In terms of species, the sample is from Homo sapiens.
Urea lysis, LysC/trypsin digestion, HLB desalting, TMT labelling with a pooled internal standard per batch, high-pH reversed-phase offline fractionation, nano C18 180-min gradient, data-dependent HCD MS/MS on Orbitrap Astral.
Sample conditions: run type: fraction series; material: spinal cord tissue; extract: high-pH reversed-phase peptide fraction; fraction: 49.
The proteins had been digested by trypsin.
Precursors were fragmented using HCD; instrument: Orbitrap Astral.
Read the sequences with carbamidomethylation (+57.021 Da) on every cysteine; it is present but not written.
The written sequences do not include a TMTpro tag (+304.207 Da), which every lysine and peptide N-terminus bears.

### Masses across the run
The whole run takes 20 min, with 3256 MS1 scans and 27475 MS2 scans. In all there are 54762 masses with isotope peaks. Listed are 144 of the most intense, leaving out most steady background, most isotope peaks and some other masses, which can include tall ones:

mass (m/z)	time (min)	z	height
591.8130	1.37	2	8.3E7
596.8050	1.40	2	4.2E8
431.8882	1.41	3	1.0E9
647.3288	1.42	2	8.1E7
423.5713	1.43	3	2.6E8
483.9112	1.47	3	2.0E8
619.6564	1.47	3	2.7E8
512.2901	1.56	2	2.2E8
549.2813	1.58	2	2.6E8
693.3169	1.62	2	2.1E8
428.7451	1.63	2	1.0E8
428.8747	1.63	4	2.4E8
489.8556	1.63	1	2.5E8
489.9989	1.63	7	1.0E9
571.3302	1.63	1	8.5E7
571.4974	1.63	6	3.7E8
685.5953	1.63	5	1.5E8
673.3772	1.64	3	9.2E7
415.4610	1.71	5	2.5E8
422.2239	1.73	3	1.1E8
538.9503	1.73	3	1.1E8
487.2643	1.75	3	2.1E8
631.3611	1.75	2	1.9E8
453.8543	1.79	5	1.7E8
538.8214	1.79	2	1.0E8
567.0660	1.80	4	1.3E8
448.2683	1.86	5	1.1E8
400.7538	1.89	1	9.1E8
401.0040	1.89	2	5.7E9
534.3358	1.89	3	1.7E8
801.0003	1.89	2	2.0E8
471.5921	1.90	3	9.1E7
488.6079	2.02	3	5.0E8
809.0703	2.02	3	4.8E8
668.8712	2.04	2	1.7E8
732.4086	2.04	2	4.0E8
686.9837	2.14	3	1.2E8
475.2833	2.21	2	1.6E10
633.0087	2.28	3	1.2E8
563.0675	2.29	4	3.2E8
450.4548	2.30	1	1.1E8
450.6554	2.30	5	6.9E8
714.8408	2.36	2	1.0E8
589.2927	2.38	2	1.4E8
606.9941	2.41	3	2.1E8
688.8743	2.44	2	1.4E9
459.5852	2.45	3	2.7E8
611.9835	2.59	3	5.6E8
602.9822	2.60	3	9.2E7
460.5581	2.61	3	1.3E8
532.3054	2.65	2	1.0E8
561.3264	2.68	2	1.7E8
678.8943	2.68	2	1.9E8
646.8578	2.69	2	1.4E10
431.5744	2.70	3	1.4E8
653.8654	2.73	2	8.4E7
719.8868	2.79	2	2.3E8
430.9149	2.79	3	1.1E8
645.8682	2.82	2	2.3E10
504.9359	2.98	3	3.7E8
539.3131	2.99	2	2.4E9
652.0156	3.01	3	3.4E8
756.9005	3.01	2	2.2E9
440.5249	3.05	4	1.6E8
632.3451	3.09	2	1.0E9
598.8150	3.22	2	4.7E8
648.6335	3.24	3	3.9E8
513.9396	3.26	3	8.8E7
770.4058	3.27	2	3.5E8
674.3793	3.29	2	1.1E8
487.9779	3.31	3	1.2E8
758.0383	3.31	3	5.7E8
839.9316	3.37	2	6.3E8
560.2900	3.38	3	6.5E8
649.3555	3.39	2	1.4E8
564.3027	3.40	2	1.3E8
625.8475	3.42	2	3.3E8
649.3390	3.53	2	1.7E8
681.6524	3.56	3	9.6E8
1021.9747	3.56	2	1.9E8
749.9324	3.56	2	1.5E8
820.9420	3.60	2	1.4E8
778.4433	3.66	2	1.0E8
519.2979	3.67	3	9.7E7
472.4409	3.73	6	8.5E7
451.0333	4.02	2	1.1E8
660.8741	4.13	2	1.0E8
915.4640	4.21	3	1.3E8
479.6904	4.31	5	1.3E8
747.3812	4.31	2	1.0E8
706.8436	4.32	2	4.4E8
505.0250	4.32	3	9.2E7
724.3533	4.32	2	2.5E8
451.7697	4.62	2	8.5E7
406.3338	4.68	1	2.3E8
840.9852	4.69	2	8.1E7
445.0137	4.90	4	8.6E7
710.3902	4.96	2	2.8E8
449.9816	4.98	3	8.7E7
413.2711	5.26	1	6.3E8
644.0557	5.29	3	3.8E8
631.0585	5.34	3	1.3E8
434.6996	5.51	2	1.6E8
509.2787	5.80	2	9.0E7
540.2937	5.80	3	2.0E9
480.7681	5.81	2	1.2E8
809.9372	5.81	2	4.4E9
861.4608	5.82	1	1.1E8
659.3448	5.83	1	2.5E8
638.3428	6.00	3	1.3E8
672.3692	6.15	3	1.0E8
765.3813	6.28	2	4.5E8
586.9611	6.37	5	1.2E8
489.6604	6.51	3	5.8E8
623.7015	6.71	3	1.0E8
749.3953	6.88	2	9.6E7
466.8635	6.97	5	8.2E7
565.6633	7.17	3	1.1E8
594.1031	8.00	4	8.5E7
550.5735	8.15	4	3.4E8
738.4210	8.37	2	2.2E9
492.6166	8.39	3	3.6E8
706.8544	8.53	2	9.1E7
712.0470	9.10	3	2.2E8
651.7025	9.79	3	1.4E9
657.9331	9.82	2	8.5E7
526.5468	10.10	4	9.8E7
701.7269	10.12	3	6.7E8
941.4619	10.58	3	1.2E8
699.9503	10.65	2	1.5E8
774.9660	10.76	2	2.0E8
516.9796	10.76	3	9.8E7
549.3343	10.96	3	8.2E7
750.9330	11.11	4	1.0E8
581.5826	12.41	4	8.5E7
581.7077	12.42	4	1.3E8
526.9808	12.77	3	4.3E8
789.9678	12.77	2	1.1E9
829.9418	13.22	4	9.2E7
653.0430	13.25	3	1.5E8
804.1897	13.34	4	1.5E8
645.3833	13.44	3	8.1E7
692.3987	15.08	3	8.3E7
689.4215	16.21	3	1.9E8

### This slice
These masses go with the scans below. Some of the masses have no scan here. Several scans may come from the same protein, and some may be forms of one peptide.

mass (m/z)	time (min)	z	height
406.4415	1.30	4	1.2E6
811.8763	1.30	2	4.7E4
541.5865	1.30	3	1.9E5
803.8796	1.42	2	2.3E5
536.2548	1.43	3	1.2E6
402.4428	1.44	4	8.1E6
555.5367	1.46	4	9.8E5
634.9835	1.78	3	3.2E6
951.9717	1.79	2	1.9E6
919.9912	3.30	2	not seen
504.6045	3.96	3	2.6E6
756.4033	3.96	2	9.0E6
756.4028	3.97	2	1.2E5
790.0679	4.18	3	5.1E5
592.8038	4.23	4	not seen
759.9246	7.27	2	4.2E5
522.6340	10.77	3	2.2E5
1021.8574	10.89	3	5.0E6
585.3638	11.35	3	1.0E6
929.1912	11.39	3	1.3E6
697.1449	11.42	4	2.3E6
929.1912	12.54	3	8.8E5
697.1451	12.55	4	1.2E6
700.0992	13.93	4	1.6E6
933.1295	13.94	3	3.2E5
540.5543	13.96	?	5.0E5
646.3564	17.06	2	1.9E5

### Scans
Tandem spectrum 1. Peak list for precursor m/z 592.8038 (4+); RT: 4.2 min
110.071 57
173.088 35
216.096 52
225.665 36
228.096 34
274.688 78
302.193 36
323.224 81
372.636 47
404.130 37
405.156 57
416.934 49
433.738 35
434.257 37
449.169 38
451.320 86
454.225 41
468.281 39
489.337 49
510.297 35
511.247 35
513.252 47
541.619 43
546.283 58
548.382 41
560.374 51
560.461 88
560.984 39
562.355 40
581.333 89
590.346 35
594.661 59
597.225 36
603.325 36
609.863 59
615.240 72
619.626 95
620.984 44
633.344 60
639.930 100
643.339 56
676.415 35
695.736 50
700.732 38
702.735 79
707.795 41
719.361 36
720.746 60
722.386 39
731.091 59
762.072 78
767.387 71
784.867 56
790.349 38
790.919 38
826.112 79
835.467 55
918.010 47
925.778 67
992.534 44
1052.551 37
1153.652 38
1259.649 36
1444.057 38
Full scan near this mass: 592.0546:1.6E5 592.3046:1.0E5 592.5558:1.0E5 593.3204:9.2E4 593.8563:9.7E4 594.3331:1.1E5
Leading candidate: IAAESSENVDCPENPK (0.90)
Interpreted peaks: 274.69 [y2^2] | 451.32 [y1] | 489.34 [b2] | 548.38 [y2] | 560.37 [b3] | 992.53 [b7]

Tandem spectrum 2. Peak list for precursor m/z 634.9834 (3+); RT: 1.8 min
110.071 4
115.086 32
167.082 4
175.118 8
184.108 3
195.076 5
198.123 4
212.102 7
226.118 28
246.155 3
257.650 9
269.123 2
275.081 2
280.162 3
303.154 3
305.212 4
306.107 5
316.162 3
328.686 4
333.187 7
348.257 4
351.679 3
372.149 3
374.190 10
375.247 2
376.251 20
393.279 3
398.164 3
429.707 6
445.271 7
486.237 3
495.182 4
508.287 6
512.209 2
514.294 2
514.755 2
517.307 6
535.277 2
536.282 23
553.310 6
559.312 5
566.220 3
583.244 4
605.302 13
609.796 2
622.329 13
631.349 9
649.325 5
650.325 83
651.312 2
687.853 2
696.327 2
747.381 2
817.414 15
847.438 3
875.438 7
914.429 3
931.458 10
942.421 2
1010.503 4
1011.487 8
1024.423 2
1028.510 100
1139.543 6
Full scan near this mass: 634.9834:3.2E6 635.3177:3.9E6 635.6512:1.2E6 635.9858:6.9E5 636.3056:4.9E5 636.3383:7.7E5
Leading candidate: ACNPQPNGENAISAR (0.99)
Interpreted peaks: 175.12 [y1] | 184.11 [internal NP-CO] | 198.12 [internal PQ-CO] | 212.10 [internal NP] | 226.12 [internal PQ] | 246.16 [y2] | 269.12 [internal PNG] | 275.08 [internal CN] | 305.21 [tag ion] | 316.16 [y3-NH3] | 333.19 [y3] | 348.26 [a1] | 372.15 [internal GENA] | 376.25 [b1] | 398.16 [internal PNGE] | 508.29 [a2] | 512.21 [internal PNGEN] | 514.76 [y10^2] | 517.31 [y5] | 536.28 [b2] | 583.24 [internal PNGENA] | 622.33 [a3] | 631.35 [y6] | 650.33 [b3] | 747.38 [b4] | 817.41 [y8] | 847.44 [a5] | 875.44 [b5] | 914.43 [y9-NH3] | 931.46 [y9] | 1010.50 [y10-H2O] | 1011.49 [y10-NH3] | 1028.51 [y10] | 1139.54 [y11-NH3]

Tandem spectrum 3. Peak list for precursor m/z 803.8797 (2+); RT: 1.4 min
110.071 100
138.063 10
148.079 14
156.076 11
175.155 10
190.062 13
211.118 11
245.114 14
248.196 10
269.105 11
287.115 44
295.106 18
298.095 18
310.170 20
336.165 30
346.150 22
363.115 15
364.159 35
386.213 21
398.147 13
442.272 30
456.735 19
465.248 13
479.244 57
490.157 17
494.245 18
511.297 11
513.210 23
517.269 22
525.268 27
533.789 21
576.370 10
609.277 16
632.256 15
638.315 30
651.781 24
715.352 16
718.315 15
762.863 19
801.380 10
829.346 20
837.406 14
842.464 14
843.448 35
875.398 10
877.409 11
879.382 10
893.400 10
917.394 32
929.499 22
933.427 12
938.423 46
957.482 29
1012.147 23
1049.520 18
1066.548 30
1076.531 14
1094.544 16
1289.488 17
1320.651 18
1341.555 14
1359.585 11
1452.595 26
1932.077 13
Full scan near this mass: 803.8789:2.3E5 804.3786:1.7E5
Leading candidate: HCLQNHPEHM (0.95)
Interpreted peaks: 110.07 [imm H] | 269.11 [y2-H2O] | 287.12 [y2] | 346.15 [internal HPE-H2O] | 364.16 [internal HPE] | 398.15 [y3-H2O] | 442.27 [b1] | 479.24 [b5^2] | 513.21 [y4] | 632.26 [y5-H2O] | 843.45 [b4] | 957.48 [b5] | 1066.55 [a6] | 1076.53 [b6-H2O] | 1094.54 [b6] | 1320.65 [b8]

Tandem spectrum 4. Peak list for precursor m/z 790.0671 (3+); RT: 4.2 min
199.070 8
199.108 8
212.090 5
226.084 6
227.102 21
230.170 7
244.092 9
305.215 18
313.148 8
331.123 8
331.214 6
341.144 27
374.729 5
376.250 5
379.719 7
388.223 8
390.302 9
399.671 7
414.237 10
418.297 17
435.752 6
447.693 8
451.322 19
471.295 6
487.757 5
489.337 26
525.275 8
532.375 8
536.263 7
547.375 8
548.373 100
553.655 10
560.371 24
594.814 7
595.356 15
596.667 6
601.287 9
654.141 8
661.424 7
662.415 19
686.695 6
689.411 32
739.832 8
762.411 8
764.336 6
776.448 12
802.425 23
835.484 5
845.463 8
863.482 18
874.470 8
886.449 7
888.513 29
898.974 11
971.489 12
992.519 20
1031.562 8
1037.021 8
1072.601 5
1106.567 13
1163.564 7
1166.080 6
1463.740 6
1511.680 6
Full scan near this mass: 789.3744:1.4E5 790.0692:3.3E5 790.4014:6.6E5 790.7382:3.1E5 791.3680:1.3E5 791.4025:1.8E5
The same neutral mass as scan 1, at another charge and at about the same time. Shared peaks include that scan's b2, b3, b7, y1 and y2.
Leading candidate: IAAESSENVDCPENPK (0.99)
Interpreted peaks: 199.11 [internal PE-CO] | 226.08 [internal EN-H2O] | 227.10 [internal PE] | 244.09 [internal EN] | 305.22 [tag ion] | 331.12 [internal SEN] | 341.14 [internal PEN] | 390.30 [a1] | 418.30 [b1] | 435.75 [y5-H2O^2] | 451.32 [y1] | 489.34 [b2] | 532.38 [a3] | 548.37 [y2] | 560.37 [b3] | 661.42 [a4] | 662.42 [y3] | 689.41 [b4] | 776.45 [b5] | 835.48 [a6] | 845.46 [b6-H2O] | 863.48 [b6] | 888.51 [y5] | 992.52 [b7] | 1106.57 [b8] | 1163.56 [y7]

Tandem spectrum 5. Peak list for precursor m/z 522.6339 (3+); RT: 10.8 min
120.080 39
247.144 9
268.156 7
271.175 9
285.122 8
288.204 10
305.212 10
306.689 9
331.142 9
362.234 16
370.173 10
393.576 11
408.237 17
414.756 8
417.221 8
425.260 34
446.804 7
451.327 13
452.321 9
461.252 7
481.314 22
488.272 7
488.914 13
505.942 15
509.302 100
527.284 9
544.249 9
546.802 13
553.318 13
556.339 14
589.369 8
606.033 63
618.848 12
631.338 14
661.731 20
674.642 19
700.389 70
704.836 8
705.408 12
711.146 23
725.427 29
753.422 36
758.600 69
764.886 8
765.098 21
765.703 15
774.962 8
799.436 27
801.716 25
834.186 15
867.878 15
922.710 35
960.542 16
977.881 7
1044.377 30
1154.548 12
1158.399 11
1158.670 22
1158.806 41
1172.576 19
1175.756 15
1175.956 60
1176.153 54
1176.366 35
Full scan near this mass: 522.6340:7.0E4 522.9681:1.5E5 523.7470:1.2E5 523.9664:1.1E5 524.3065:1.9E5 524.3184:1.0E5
Leading candidate: GFPFLFQHIR (0.99)
Interpreted peaks: 120.08 [imm F] | 271.18 [y2-NH3] | 288.20 [y2] | 305.21 [tag ion] | 362.23 [b1] | 408.24 [y3-NH3] | 425.26 [y3] | 509.30 [b2] | 553.32 [y4] | 631.34 [b8-NH3^2] | 700.39 [y5] | 725.43 [a4] | 753.42 [b4] | 960.54 [y7]

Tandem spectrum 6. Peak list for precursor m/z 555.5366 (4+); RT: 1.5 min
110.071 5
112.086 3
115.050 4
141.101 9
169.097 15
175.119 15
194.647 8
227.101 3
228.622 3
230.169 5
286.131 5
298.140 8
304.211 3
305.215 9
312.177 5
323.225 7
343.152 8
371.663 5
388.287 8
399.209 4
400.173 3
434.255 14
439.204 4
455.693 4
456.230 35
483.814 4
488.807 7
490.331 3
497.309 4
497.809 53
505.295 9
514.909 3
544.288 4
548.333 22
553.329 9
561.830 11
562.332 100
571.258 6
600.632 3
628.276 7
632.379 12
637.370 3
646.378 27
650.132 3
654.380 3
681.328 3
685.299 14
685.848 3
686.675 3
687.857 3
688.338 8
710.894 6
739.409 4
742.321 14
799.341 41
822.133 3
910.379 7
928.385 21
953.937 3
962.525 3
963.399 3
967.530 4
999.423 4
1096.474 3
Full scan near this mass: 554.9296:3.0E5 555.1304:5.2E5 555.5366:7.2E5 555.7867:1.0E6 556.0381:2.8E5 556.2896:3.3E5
Leading candidate: EAGKEPAEGGGGDGSHR (0.99)
Interpreted peaks: 110.07 [imm H] | 112.09 [imm R-NH3] | 115.05 [internal GG] | 141.10 [internal PA-CO] | 169.10 [internal PA] | 175.12 [y1] | 227.10 [internal EP] | 228.62 [y4^2] | 286.13 [y5^2] | 298.14 [internal EPA] | 305.22 [tag ion] | 312.18 [y2] | 343.15 [y7^2] | 371.66 [y8^2] | 399.21 [y3] | 400.17 [y9^2] | 434.26 [b1] | 439.20 [y4-NH3] | 455.69 [y10-H2O^2] | 456.23 [y4] | 488.81 [b4-H2O^2] | 490.33 [internal GK] | 497.81 [b4^2] | 505.30 [b2] | 553.33 [b5-H2O^2] | 562.33 [b5^2] | 571.26 [y5] | 628.28 [y6] | 637.37 [b7-H2O^2] | 646.38 [b7^2] | 685.30 [y7] | 710.89 [b8^2] | 739.41 [b9^2] | 742.32 [y8] | 799.34 [y9] | 910.38 [y10-H2O] | 928.39 [y10] | 999.42 [y11] | 1096.47 [y12]

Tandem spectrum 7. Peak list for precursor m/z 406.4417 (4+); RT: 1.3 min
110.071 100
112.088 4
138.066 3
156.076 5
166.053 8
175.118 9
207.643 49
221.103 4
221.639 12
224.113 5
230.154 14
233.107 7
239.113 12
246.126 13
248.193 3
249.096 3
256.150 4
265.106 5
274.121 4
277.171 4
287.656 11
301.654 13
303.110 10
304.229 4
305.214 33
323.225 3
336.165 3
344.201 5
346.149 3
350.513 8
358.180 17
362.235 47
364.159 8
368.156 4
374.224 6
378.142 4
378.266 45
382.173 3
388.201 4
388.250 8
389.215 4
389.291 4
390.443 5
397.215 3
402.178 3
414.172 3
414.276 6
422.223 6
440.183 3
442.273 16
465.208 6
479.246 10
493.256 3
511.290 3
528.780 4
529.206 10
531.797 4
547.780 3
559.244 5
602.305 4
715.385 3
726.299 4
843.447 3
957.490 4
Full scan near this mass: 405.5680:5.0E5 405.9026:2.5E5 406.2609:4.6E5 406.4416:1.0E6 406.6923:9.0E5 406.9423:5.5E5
Relative to scan 3, this peptide measures about 15.99 Da heavier. Recurring here: scan 3's b1, b4, b5 and b5^2. Shifted by that mass: that scan's y2 to 303.11, y4 to 529.21.
Leading candidate: HCLQNHPEHM(ox) (0.99)
Interpreted peaks: 110.07 [imm H] | 166.05 [y1] | 221.64 [b1^2] | 233.11 [y4-CH4SO^2] | 239.11 [y2-CH4SO] | 265.11 [y4^2] | 301.65 [b2^2] | 303.11 [y2] | 305.21 [tag ion] | 346.15 [internal HPE-H2O] | 364.16 [internal HPE] | 368.16 [y3-CH4SO] | 390.44 [p-CH4SO^4] | 402.18 [internal CLQ] | 414.28 [a1] | 422.22 [b4^2] | 442.27 [b1] | 465.21 [y4-CH4SO] | 479.25 [b5^2] | 529.21 [y4] | 547.78 [b6^2] | 602.31 [b2] | 715.39 [b3] | 843.45 [b4] | 957.49 [b5]

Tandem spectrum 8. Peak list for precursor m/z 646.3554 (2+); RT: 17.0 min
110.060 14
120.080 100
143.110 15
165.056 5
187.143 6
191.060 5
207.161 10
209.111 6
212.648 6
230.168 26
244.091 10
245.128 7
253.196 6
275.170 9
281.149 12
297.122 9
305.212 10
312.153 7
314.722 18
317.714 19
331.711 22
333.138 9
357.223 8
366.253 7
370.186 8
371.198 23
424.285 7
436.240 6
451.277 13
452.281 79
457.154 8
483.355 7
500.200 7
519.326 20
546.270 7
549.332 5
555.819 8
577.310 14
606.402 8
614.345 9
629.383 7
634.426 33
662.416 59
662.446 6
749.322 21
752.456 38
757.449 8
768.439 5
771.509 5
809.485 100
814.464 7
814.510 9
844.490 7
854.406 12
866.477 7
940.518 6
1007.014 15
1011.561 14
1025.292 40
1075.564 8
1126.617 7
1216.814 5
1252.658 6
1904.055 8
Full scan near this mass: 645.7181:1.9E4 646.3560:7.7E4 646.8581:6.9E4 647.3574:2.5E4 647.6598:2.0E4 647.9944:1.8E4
Leading candidate: FPLFMAVY (0.98)
Interpreted peaks: 120.08 [imm F] | 281.15 [y2] | 305.21 [tag ion] | 424.29 [a1] | 452.28 [b1] | 549.33 [b2] | 634.43 [a3] | 662.42 [b3] | 809.49 [b4] | 940.52 [b5] | 1011.56 [b6]

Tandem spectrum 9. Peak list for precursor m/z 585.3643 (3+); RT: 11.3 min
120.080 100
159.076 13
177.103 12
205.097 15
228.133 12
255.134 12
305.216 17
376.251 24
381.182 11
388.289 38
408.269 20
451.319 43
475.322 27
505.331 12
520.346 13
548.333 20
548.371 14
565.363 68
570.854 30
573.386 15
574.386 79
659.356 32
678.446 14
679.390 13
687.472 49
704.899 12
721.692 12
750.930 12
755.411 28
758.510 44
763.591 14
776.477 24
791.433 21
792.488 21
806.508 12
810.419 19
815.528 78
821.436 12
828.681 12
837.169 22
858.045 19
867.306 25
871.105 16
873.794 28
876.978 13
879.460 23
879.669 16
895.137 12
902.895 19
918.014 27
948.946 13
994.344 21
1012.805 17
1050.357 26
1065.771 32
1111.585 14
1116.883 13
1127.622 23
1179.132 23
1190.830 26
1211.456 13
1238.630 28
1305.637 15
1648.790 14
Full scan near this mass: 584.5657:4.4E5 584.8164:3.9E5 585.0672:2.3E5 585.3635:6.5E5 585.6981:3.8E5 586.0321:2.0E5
Leading candidate: AVVLAGFGGLNK (0.99)
Interpreted peaks: 120.08 [imm F] | 228.13 [internal GGL] | 305.22 [tag ion] | 376.25 [b1] | 451.32 [y1] | 475.32 [b2] | 548.33 [y2-NH3] | 565.36 [y2] | 574.39 [b3] | 678.45 [y3] | 687.47 [b4] | 758.51 [b5] | 792.49 [y5] | 815.53 [b6]

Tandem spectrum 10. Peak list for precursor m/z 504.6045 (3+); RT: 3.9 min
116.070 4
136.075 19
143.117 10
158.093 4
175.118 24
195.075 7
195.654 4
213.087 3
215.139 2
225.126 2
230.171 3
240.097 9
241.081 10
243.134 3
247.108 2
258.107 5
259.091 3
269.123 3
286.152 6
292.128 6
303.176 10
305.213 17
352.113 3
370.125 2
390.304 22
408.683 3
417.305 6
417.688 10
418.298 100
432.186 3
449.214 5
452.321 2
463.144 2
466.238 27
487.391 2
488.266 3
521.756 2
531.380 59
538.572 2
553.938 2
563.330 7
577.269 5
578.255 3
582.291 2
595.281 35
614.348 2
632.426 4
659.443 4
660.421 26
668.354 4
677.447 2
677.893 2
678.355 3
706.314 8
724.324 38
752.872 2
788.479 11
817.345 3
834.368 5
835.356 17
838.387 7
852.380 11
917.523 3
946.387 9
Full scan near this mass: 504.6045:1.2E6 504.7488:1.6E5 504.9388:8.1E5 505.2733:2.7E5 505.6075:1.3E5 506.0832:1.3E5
Leading candidate: ILEQEEYQR (0.99)
Interpreted peaks: 136.08 [imm Y] | 158.09 [y1-NH3] | 175.12 [y1] | 215.14 [internal LE-CO] | 240.10 [internal EQ-H2O] | 241.08 [internal EE-H2O] | 243.13 [internal LE] | 258.11 [internal EQ] | 259.09 [internal EE] | 286.15 [y2-NH3] | 292.13 [internal YQ] | 303.18 [y2] | 305.21 [tag ion] | 390.30 [a1] | 417.69 [y6-H2O^2] | 418.30 [b1] | 449.21 [y3-NH3] | 466.24 [y3] | 531.38 [b2] | 577.27 [y4-H2O] | 578.26 [y4-NH3] | 595.28 [y4] | 632.43 [a3] | 660.42 [b3] | 706.31 [y5-H2O] | 724.32 [y5] | 788.48 [b4] | 834.37 [y6-H2O] | 835.36 [y6-NH3] | 852.38 [y6] | 917.52 [b5]

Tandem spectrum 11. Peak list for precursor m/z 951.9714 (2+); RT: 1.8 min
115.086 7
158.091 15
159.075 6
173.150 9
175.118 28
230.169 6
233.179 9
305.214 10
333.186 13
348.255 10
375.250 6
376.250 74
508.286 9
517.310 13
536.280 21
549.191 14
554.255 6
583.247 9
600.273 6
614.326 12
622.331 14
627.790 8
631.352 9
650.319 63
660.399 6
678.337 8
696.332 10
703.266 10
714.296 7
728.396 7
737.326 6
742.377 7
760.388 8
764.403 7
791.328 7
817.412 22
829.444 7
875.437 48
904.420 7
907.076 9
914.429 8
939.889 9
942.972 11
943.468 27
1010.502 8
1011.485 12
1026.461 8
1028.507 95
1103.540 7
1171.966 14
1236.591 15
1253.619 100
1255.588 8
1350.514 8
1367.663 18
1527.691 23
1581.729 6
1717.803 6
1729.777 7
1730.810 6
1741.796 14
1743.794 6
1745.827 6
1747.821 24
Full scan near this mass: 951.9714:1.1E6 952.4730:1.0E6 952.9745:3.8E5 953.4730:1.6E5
Same neutral mass as scan 2, at another charge and at about the same time. The peaks in common include scan 2's b3, b5, y1, y3, y5, y6, y8 and y10.
Leading candidate: ACNPQPNGENAISAR (0.99)
Interpreted peaks: 158.09 [y1-NH3] | 159.08 [internal SA] | 175.12 [y1] | 305.21 [tag ion] | 333.19 [y3] | 348.26 [a1] | 376.25 [b1] | 508.29 [a2] | 517.31 [y5] | 536.28 [b2] | 583.25 [internal PNGENA] | 614.33 [y6-NH3] | 622.33 [a3] | 631.35 [y6] | 650.32 [b3] | 742.38 [y7-H2O] | 760.39 [y7] | 817.41 [y8] | 875.44 [b5] | 914.43 [y9-NH3] | 942.97 [p-H2O^2] | 1010.50 [y10-H2O] | 1011.49 [y10-NH3] | 1028.51 [y10] | 1236.59 [y12-NH3] | 1253.62 [y12] | 1367.66 [y13] | 1527.69 [y14]

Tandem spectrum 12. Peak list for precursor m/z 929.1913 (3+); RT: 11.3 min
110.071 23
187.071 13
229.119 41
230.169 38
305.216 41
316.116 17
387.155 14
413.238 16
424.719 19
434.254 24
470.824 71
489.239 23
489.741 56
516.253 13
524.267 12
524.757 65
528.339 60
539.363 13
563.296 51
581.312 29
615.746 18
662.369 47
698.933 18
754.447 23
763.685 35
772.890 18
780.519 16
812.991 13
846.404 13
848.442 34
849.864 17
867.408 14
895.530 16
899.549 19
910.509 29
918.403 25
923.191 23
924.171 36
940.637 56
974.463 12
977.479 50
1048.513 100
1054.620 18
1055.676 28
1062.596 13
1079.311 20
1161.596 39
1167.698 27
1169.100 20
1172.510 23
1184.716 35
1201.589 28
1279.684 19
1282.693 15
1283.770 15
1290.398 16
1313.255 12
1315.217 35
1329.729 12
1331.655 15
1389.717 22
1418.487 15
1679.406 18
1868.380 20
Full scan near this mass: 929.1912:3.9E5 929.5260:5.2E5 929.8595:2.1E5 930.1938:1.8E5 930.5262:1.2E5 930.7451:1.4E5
Leading candidate: EEVGEEAIVELVEN(deam)GKK (0.99)
Interpreted peaks: 187.07 [internal GE] | 229.12 [internal EV] | 305.22 [tag ion] | 316.12 [internal GEE] | 413.24 [internal EAIV] | 434.25 [b1] | 470.82 [y3^2] | 528.34 [y4^2] | 563.30 [b2] | 662.37 [b3] | 698.93 [y7^2] | 754.45 [y8-H2O^2] | 812.99 [y9^2] | 848.44 [b5] | 923.19 [p-H2O^3] | 940.64 [y3] | 977.48 [b6] | 1048.51 [b7] | 1055.68 [y4] | 1062.60 [y14^2] | 1161.60 [b8] | 1167.70 [y5-NH3] | 1184.72 [y5] | 1283.77 [y6] | 1389.72 [b10]

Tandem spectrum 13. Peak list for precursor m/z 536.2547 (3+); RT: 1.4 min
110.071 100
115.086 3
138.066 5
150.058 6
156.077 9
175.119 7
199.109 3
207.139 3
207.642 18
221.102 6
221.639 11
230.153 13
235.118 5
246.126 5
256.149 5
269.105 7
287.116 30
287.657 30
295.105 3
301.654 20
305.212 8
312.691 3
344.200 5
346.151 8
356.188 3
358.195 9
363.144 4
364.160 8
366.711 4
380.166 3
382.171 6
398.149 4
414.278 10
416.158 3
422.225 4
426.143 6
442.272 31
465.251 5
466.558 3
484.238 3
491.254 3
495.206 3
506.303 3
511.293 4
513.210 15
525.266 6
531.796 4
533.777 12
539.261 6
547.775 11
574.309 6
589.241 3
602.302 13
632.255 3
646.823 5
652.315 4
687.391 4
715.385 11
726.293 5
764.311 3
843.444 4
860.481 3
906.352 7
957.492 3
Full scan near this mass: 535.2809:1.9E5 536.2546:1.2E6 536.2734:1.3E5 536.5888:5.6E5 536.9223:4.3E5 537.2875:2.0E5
Same neutral mass as scan 3, in a different charge state and at about the same time. The peaks in common include scan 3's b1, b4, b5, y2 and y4.
Leading candidate: HCLQNHPEHM (0.99)
Interpreted peaks: 110.07 [imm H] | 150.06 [y1] | 221.64 [b1^2] | 235.12 [internal HP] | 269.11 [y2-H2O] | 287.12 [y2] | 301.65 [b2^2] | 305.21 [tag ion] | 346.15 [internal HPE-H2O] | 356.19 [internal LQN] | 358.20 [b3^2] | 364.16 [internal HPE] | 380.17 [internal QNH] | 398.15 [y3-H2O] | 414.28 [a1] | 416.16 [y3] | 422.23 [b4^2] | 442.27 [b1] | 513.21 [y4] | 539.26 [b6-NH3^2] | 547.78 [b6^2] | 574.31 [a2] | 602.30 [b2] | 632.26 [y5-H2O] | 652.32 [b8-NH3^2] | 687.39 [a3] | 715.39 [b3] | 764.31 [y6] | 843.44 [b4] | 957.49 [b5]

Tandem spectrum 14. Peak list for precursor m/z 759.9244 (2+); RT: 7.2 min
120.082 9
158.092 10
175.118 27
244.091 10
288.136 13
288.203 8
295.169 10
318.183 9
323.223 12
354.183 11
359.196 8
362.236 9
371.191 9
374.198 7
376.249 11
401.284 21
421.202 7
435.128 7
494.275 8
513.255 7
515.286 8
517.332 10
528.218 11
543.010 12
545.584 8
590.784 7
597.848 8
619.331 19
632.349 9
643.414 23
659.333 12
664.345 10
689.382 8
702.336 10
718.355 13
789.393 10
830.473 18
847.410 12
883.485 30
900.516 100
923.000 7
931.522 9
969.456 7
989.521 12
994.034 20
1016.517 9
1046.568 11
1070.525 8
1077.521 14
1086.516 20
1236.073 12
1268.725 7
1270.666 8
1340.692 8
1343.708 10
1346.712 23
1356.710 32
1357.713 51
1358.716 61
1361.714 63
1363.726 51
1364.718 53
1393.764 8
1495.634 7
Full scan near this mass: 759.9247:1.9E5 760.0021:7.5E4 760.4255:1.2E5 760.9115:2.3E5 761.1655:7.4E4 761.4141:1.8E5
Leading candidate: GAADQELELLR (0.99)
Interpreted peaks: 158.09 [y1-NH3] | 175.12 [y1] | 288.20 [y2] | 362.24 [b1] | 371.19 [internal QEL] | 401.28 [y3] | 619.33 [b4] | 643.41 [y5] | 883.49 [y7-NH3] | 900.52 [y7] | 989.52 [b7]

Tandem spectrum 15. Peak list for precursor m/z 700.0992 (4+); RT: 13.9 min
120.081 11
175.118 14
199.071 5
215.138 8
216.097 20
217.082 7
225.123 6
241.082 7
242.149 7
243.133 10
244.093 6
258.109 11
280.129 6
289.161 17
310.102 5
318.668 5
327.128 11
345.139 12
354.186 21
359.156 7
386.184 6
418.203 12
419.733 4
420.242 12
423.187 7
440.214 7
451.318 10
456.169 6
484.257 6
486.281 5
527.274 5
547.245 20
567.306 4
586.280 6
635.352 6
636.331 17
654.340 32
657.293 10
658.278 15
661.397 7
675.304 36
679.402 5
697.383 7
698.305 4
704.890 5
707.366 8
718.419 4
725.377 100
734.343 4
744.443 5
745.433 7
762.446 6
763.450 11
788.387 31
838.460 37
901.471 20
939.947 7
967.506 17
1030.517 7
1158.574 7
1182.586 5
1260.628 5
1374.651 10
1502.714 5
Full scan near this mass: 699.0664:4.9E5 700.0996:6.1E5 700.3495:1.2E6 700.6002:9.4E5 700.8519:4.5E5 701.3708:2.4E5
Leading candidate: DFSALESQLQDTQELLQEENR (0.99)
Interpreted peaks: 120.08 [imm F] | 175.12 [y1] | 199.07 [internal ES-H2O] | 215.14 [internal LE-CO] | 216.10 [internal SQ] | 217.08 [internal ES] | 225.12 [internal LE-H2O] | 242.15 [internal QL] | 243.13 [internal LE] | 244.09 [internal QD] | 258.11 [internal QE] | 289.16 [y2] | 327.13 [internal ESQ-H2O] | 345.14 [internal ESQ] | 359.16 [internal TQE] | 386.18 [y6-NH3^2] | 418.20 [y3] | 420.24 [b1] | 547.25 [y4] | 567.31 [b2] | 636.33 [b3-H2O] | 654.34 [b3] | 657.29 [y5-H2O] | 658.28 [y5-NH3] | 675.30 [y5] | 697.38 [a4] | 707.37 [b4-H2O] | 725.38 [b4] | 788.39 [y6] | 838.46 [b5] | 901.47 [y7] | 967.51 [b6] | 1030.52 [y8] | 1158.57 [y9] | 1182.59 [b8] | 1374.65 [y11] | 1502.71 [y12]

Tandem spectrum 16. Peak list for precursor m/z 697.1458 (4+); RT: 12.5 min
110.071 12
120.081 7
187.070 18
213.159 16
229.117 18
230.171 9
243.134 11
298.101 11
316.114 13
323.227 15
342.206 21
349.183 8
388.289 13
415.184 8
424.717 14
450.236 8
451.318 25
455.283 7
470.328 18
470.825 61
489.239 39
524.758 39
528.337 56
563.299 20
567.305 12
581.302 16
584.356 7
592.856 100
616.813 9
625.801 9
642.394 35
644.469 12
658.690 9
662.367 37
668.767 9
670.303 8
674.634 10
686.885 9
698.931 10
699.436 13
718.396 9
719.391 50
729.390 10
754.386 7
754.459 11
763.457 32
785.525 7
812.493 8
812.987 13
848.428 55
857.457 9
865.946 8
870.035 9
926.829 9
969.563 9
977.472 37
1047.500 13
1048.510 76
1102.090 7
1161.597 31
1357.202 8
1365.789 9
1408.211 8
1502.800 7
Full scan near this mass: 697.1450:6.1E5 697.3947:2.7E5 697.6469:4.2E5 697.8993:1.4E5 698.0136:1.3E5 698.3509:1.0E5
Same neutral mass as scan 12, at another charge. The peaks in common include scan 12's b5, b6, b7, b8, y3^2, y4^2, y7^2 and y9^2.
Leading candidate: EEVGEEAIVELVEN(deam)GKK (0.99)
Interpreted peaks: 187.07 [internal GE] | 213.16 [internal IV] | 229.12 [internal EV] | 243.13 [internal EL] | 298.10 [internal GEE-H2O] | 316.11 [internal GEE] | 415.18 [internal EVGE] | 451.32 [y1] | 455.28 [internal IVEL] | 470.83 [y3^2] | 528.34 [y4^2] | 563.30 [b2] | 584.36 [y5-NH3^2] | 592.86 [y5^2] | 642.39 [y6^2] | 662.37 [b3] | 698.93 [y7^2] | 699.44 [y7^2 M+1] | 719.39 [b4] | 754.46 [y8-H2O^2] | 763.46 [y8^2] | 812.99 [y9^2] | 848.43 [b5] | 969.56 [y12^2] | 977.47 [b6] | 1048.51 [b7] | 1161.60 [b8] | 1502.80 [b11]

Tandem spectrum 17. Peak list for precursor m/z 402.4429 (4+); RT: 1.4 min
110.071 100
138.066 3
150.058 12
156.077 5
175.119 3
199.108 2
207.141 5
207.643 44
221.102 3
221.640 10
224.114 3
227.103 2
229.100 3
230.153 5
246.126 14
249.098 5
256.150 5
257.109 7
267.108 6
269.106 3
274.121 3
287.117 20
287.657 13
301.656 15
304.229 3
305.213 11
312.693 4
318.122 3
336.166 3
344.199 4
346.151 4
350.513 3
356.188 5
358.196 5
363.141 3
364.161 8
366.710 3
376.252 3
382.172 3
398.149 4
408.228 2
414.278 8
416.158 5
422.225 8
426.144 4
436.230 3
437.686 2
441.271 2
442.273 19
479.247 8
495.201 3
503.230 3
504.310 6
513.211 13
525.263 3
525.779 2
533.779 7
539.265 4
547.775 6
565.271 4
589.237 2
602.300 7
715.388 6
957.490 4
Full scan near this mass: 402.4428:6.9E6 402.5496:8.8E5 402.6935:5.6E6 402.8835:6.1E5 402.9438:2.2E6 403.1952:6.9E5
The same neutral mass as scan 13, at another charge and at about the same time. The peaks in common include that scan's b3^2, b4^2, b5, b6^2, y1, y2, y3 and y4.
Leading candidate: HCLQNHPEHM (0.99)
Interpreted peaks: 110.07 [imm H] | 150.06 [y1] | 199.11 [internal PE-CO] | 221.64 [b1^2] | 227.10 [internal PE] | 246.13 [internal CL-CO] | 249.10 [internal EH-H2O] | 257.11 [y4^2] | 267.11 [internal EH] | 269.11 [y2-H2O] | 274.12 [internal CL] | 287.12 [y2] | 301.66 [b2^2] | 305.21 [tag ion] | 346.15 [internal HPE-H2O] | 358.20 [b3^2] | 364.16 [internal HPE] | 398.15 [y3-H2O] | 414.28 [a1] | 416.16 [y3] | 422.23 [b4^2] | 437.69 [y7-H2O^2] | 442.27 [b1] | 479.25 [b5^2] | 495.20 [y4-H2O] | 503.23 [y8^2] | 513.21 [y4] | 539.27 [b6-NH3^2] | 547.78 [b6^2] | 602.30 [b2] | 715.39 [b3] | 957.49 [b5]

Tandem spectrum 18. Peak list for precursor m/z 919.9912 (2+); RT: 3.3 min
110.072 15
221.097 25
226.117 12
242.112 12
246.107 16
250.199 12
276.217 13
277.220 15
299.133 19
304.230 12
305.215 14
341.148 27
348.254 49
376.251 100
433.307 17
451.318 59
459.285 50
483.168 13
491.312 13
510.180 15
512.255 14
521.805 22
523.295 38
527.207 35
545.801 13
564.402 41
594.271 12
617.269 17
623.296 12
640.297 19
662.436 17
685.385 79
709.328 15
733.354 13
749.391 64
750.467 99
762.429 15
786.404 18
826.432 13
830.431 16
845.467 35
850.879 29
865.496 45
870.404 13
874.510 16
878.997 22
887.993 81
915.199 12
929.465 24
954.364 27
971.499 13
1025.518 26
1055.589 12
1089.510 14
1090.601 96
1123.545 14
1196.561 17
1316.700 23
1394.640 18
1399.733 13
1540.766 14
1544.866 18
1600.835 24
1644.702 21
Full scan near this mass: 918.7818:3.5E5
Leading candidate: AM(ox)PEPQDGELK (0.99)
Interpreted peaks: 305.22 [tag ion] | 348.25 [a1] | 376.25 [b1] | 433.31 [y1-H2O] | 451.32 [y1] | 459.29 [b2-CH4SO] | 523.30 [b2] | 527.21 [internal PQDGE] | 545.80 [y7^2] | 564.40 [y2] | 640.30 [internal PQDGEL] | 685.39 [b4-CH4SO] | 749.39 [b4] | 750.47 [y4] | 865.50 [y5] | 887.99 [p-CH4SO^2] | 1025.52 [b7-CH4SO] | 1089.51 [b7] | 1090.60 [y7] | 1316.70 [y9] | 1399.73 [y10-CH4SO]

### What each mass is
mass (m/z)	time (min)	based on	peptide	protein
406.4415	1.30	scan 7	HCLQNHPEHM(ox)	GPD1
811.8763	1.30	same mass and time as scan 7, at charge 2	HCLQNHPEHM(ox)	GPD1
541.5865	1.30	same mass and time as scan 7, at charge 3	HCLQNHPEHM(ox)	GPD1
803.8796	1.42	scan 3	HCLQNHPEHM	GPD1
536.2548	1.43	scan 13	HCLQNHPEHM	GPD1
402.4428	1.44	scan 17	HCLQNHPEHM	GPD1
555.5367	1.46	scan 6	EAGKEPAEGGGGDGSHR	VAT1L
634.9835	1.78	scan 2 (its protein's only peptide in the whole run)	ACNPQPNGENAISAR	PLBD2 (rests on one peptide)
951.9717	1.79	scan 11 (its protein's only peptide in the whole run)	ACNPQPNGENAISAR	PLBD2 (rests on one peptide)
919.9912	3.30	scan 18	AM(ox)PEPQDGELK	VAT1L
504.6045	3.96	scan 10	ILEQEEYQR	MYH9 (or a close relative)
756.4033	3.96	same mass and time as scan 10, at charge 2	ILEQEEYQR	MYH9 (or a close relative)
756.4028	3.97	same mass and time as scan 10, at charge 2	ILEQEEYQR	MYH9 (or a close relative)
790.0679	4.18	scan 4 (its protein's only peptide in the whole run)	IAAESSENVDCPENPK	LRRFIP1 (rests on one peptide)
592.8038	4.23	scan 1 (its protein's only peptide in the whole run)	IAAESSENVDCPENPK	LRRFIP1 (rests on one peptide)
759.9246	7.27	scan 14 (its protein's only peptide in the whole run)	GAADQELELLR	APC2 (rests on one peptide)
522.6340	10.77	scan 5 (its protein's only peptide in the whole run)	GFPFLFQHIR	USP34 (rests on one peptide)
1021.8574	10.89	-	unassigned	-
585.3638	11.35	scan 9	AVVLAGFGGLNK	VAT1L
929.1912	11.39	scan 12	EEVGEEAIVELVEN(deam)GKK	MYH9
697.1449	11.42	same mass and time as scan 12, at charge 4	EEVGEEAIVELVEN(deam)GKK	MYH9
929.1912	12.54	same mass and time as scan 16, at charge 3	EEVGEEAIVELVEN(deam)GKK	MYH9
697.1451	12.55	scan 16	EEVGEEAIVELVEN(deam)GKK	MYH9
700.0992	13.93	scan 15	DFSALESQLQDTQELLQEENR	MYH9
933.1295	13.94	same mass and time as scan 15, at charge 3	DFSALESQLQDTQELLQEENR	MYH9
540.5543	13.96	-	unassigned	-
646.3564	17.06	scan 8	FPLFMAVY	GPD1

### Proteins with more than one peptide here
- Scans 3, 7, 8, 13 and 17: 2 peptides of Glycerol-3-phosphate dehydrogenase [NAD(+)], cytoplasmic (GPD1, P21695). These scans cover residues 319-326 and 340-349 of its 349 residues.
- Scans 6, 9 and 18: 3 peptides of Synaptic vesicle membrane protein VAT-1 homolog-like (VAT1L, Q9HCJ6). These scans cover residues 19-35, 44-55 and 62-72 of its 419 residues.
- Scans 10, 12, 15 and 16: 3 peptides of Myosin-9 (MYH9, P35579). These scans cover residues 48-64, 486-494 and 1302-1322 of its 1960 residues. 1 of the peptides could also come from a close relative.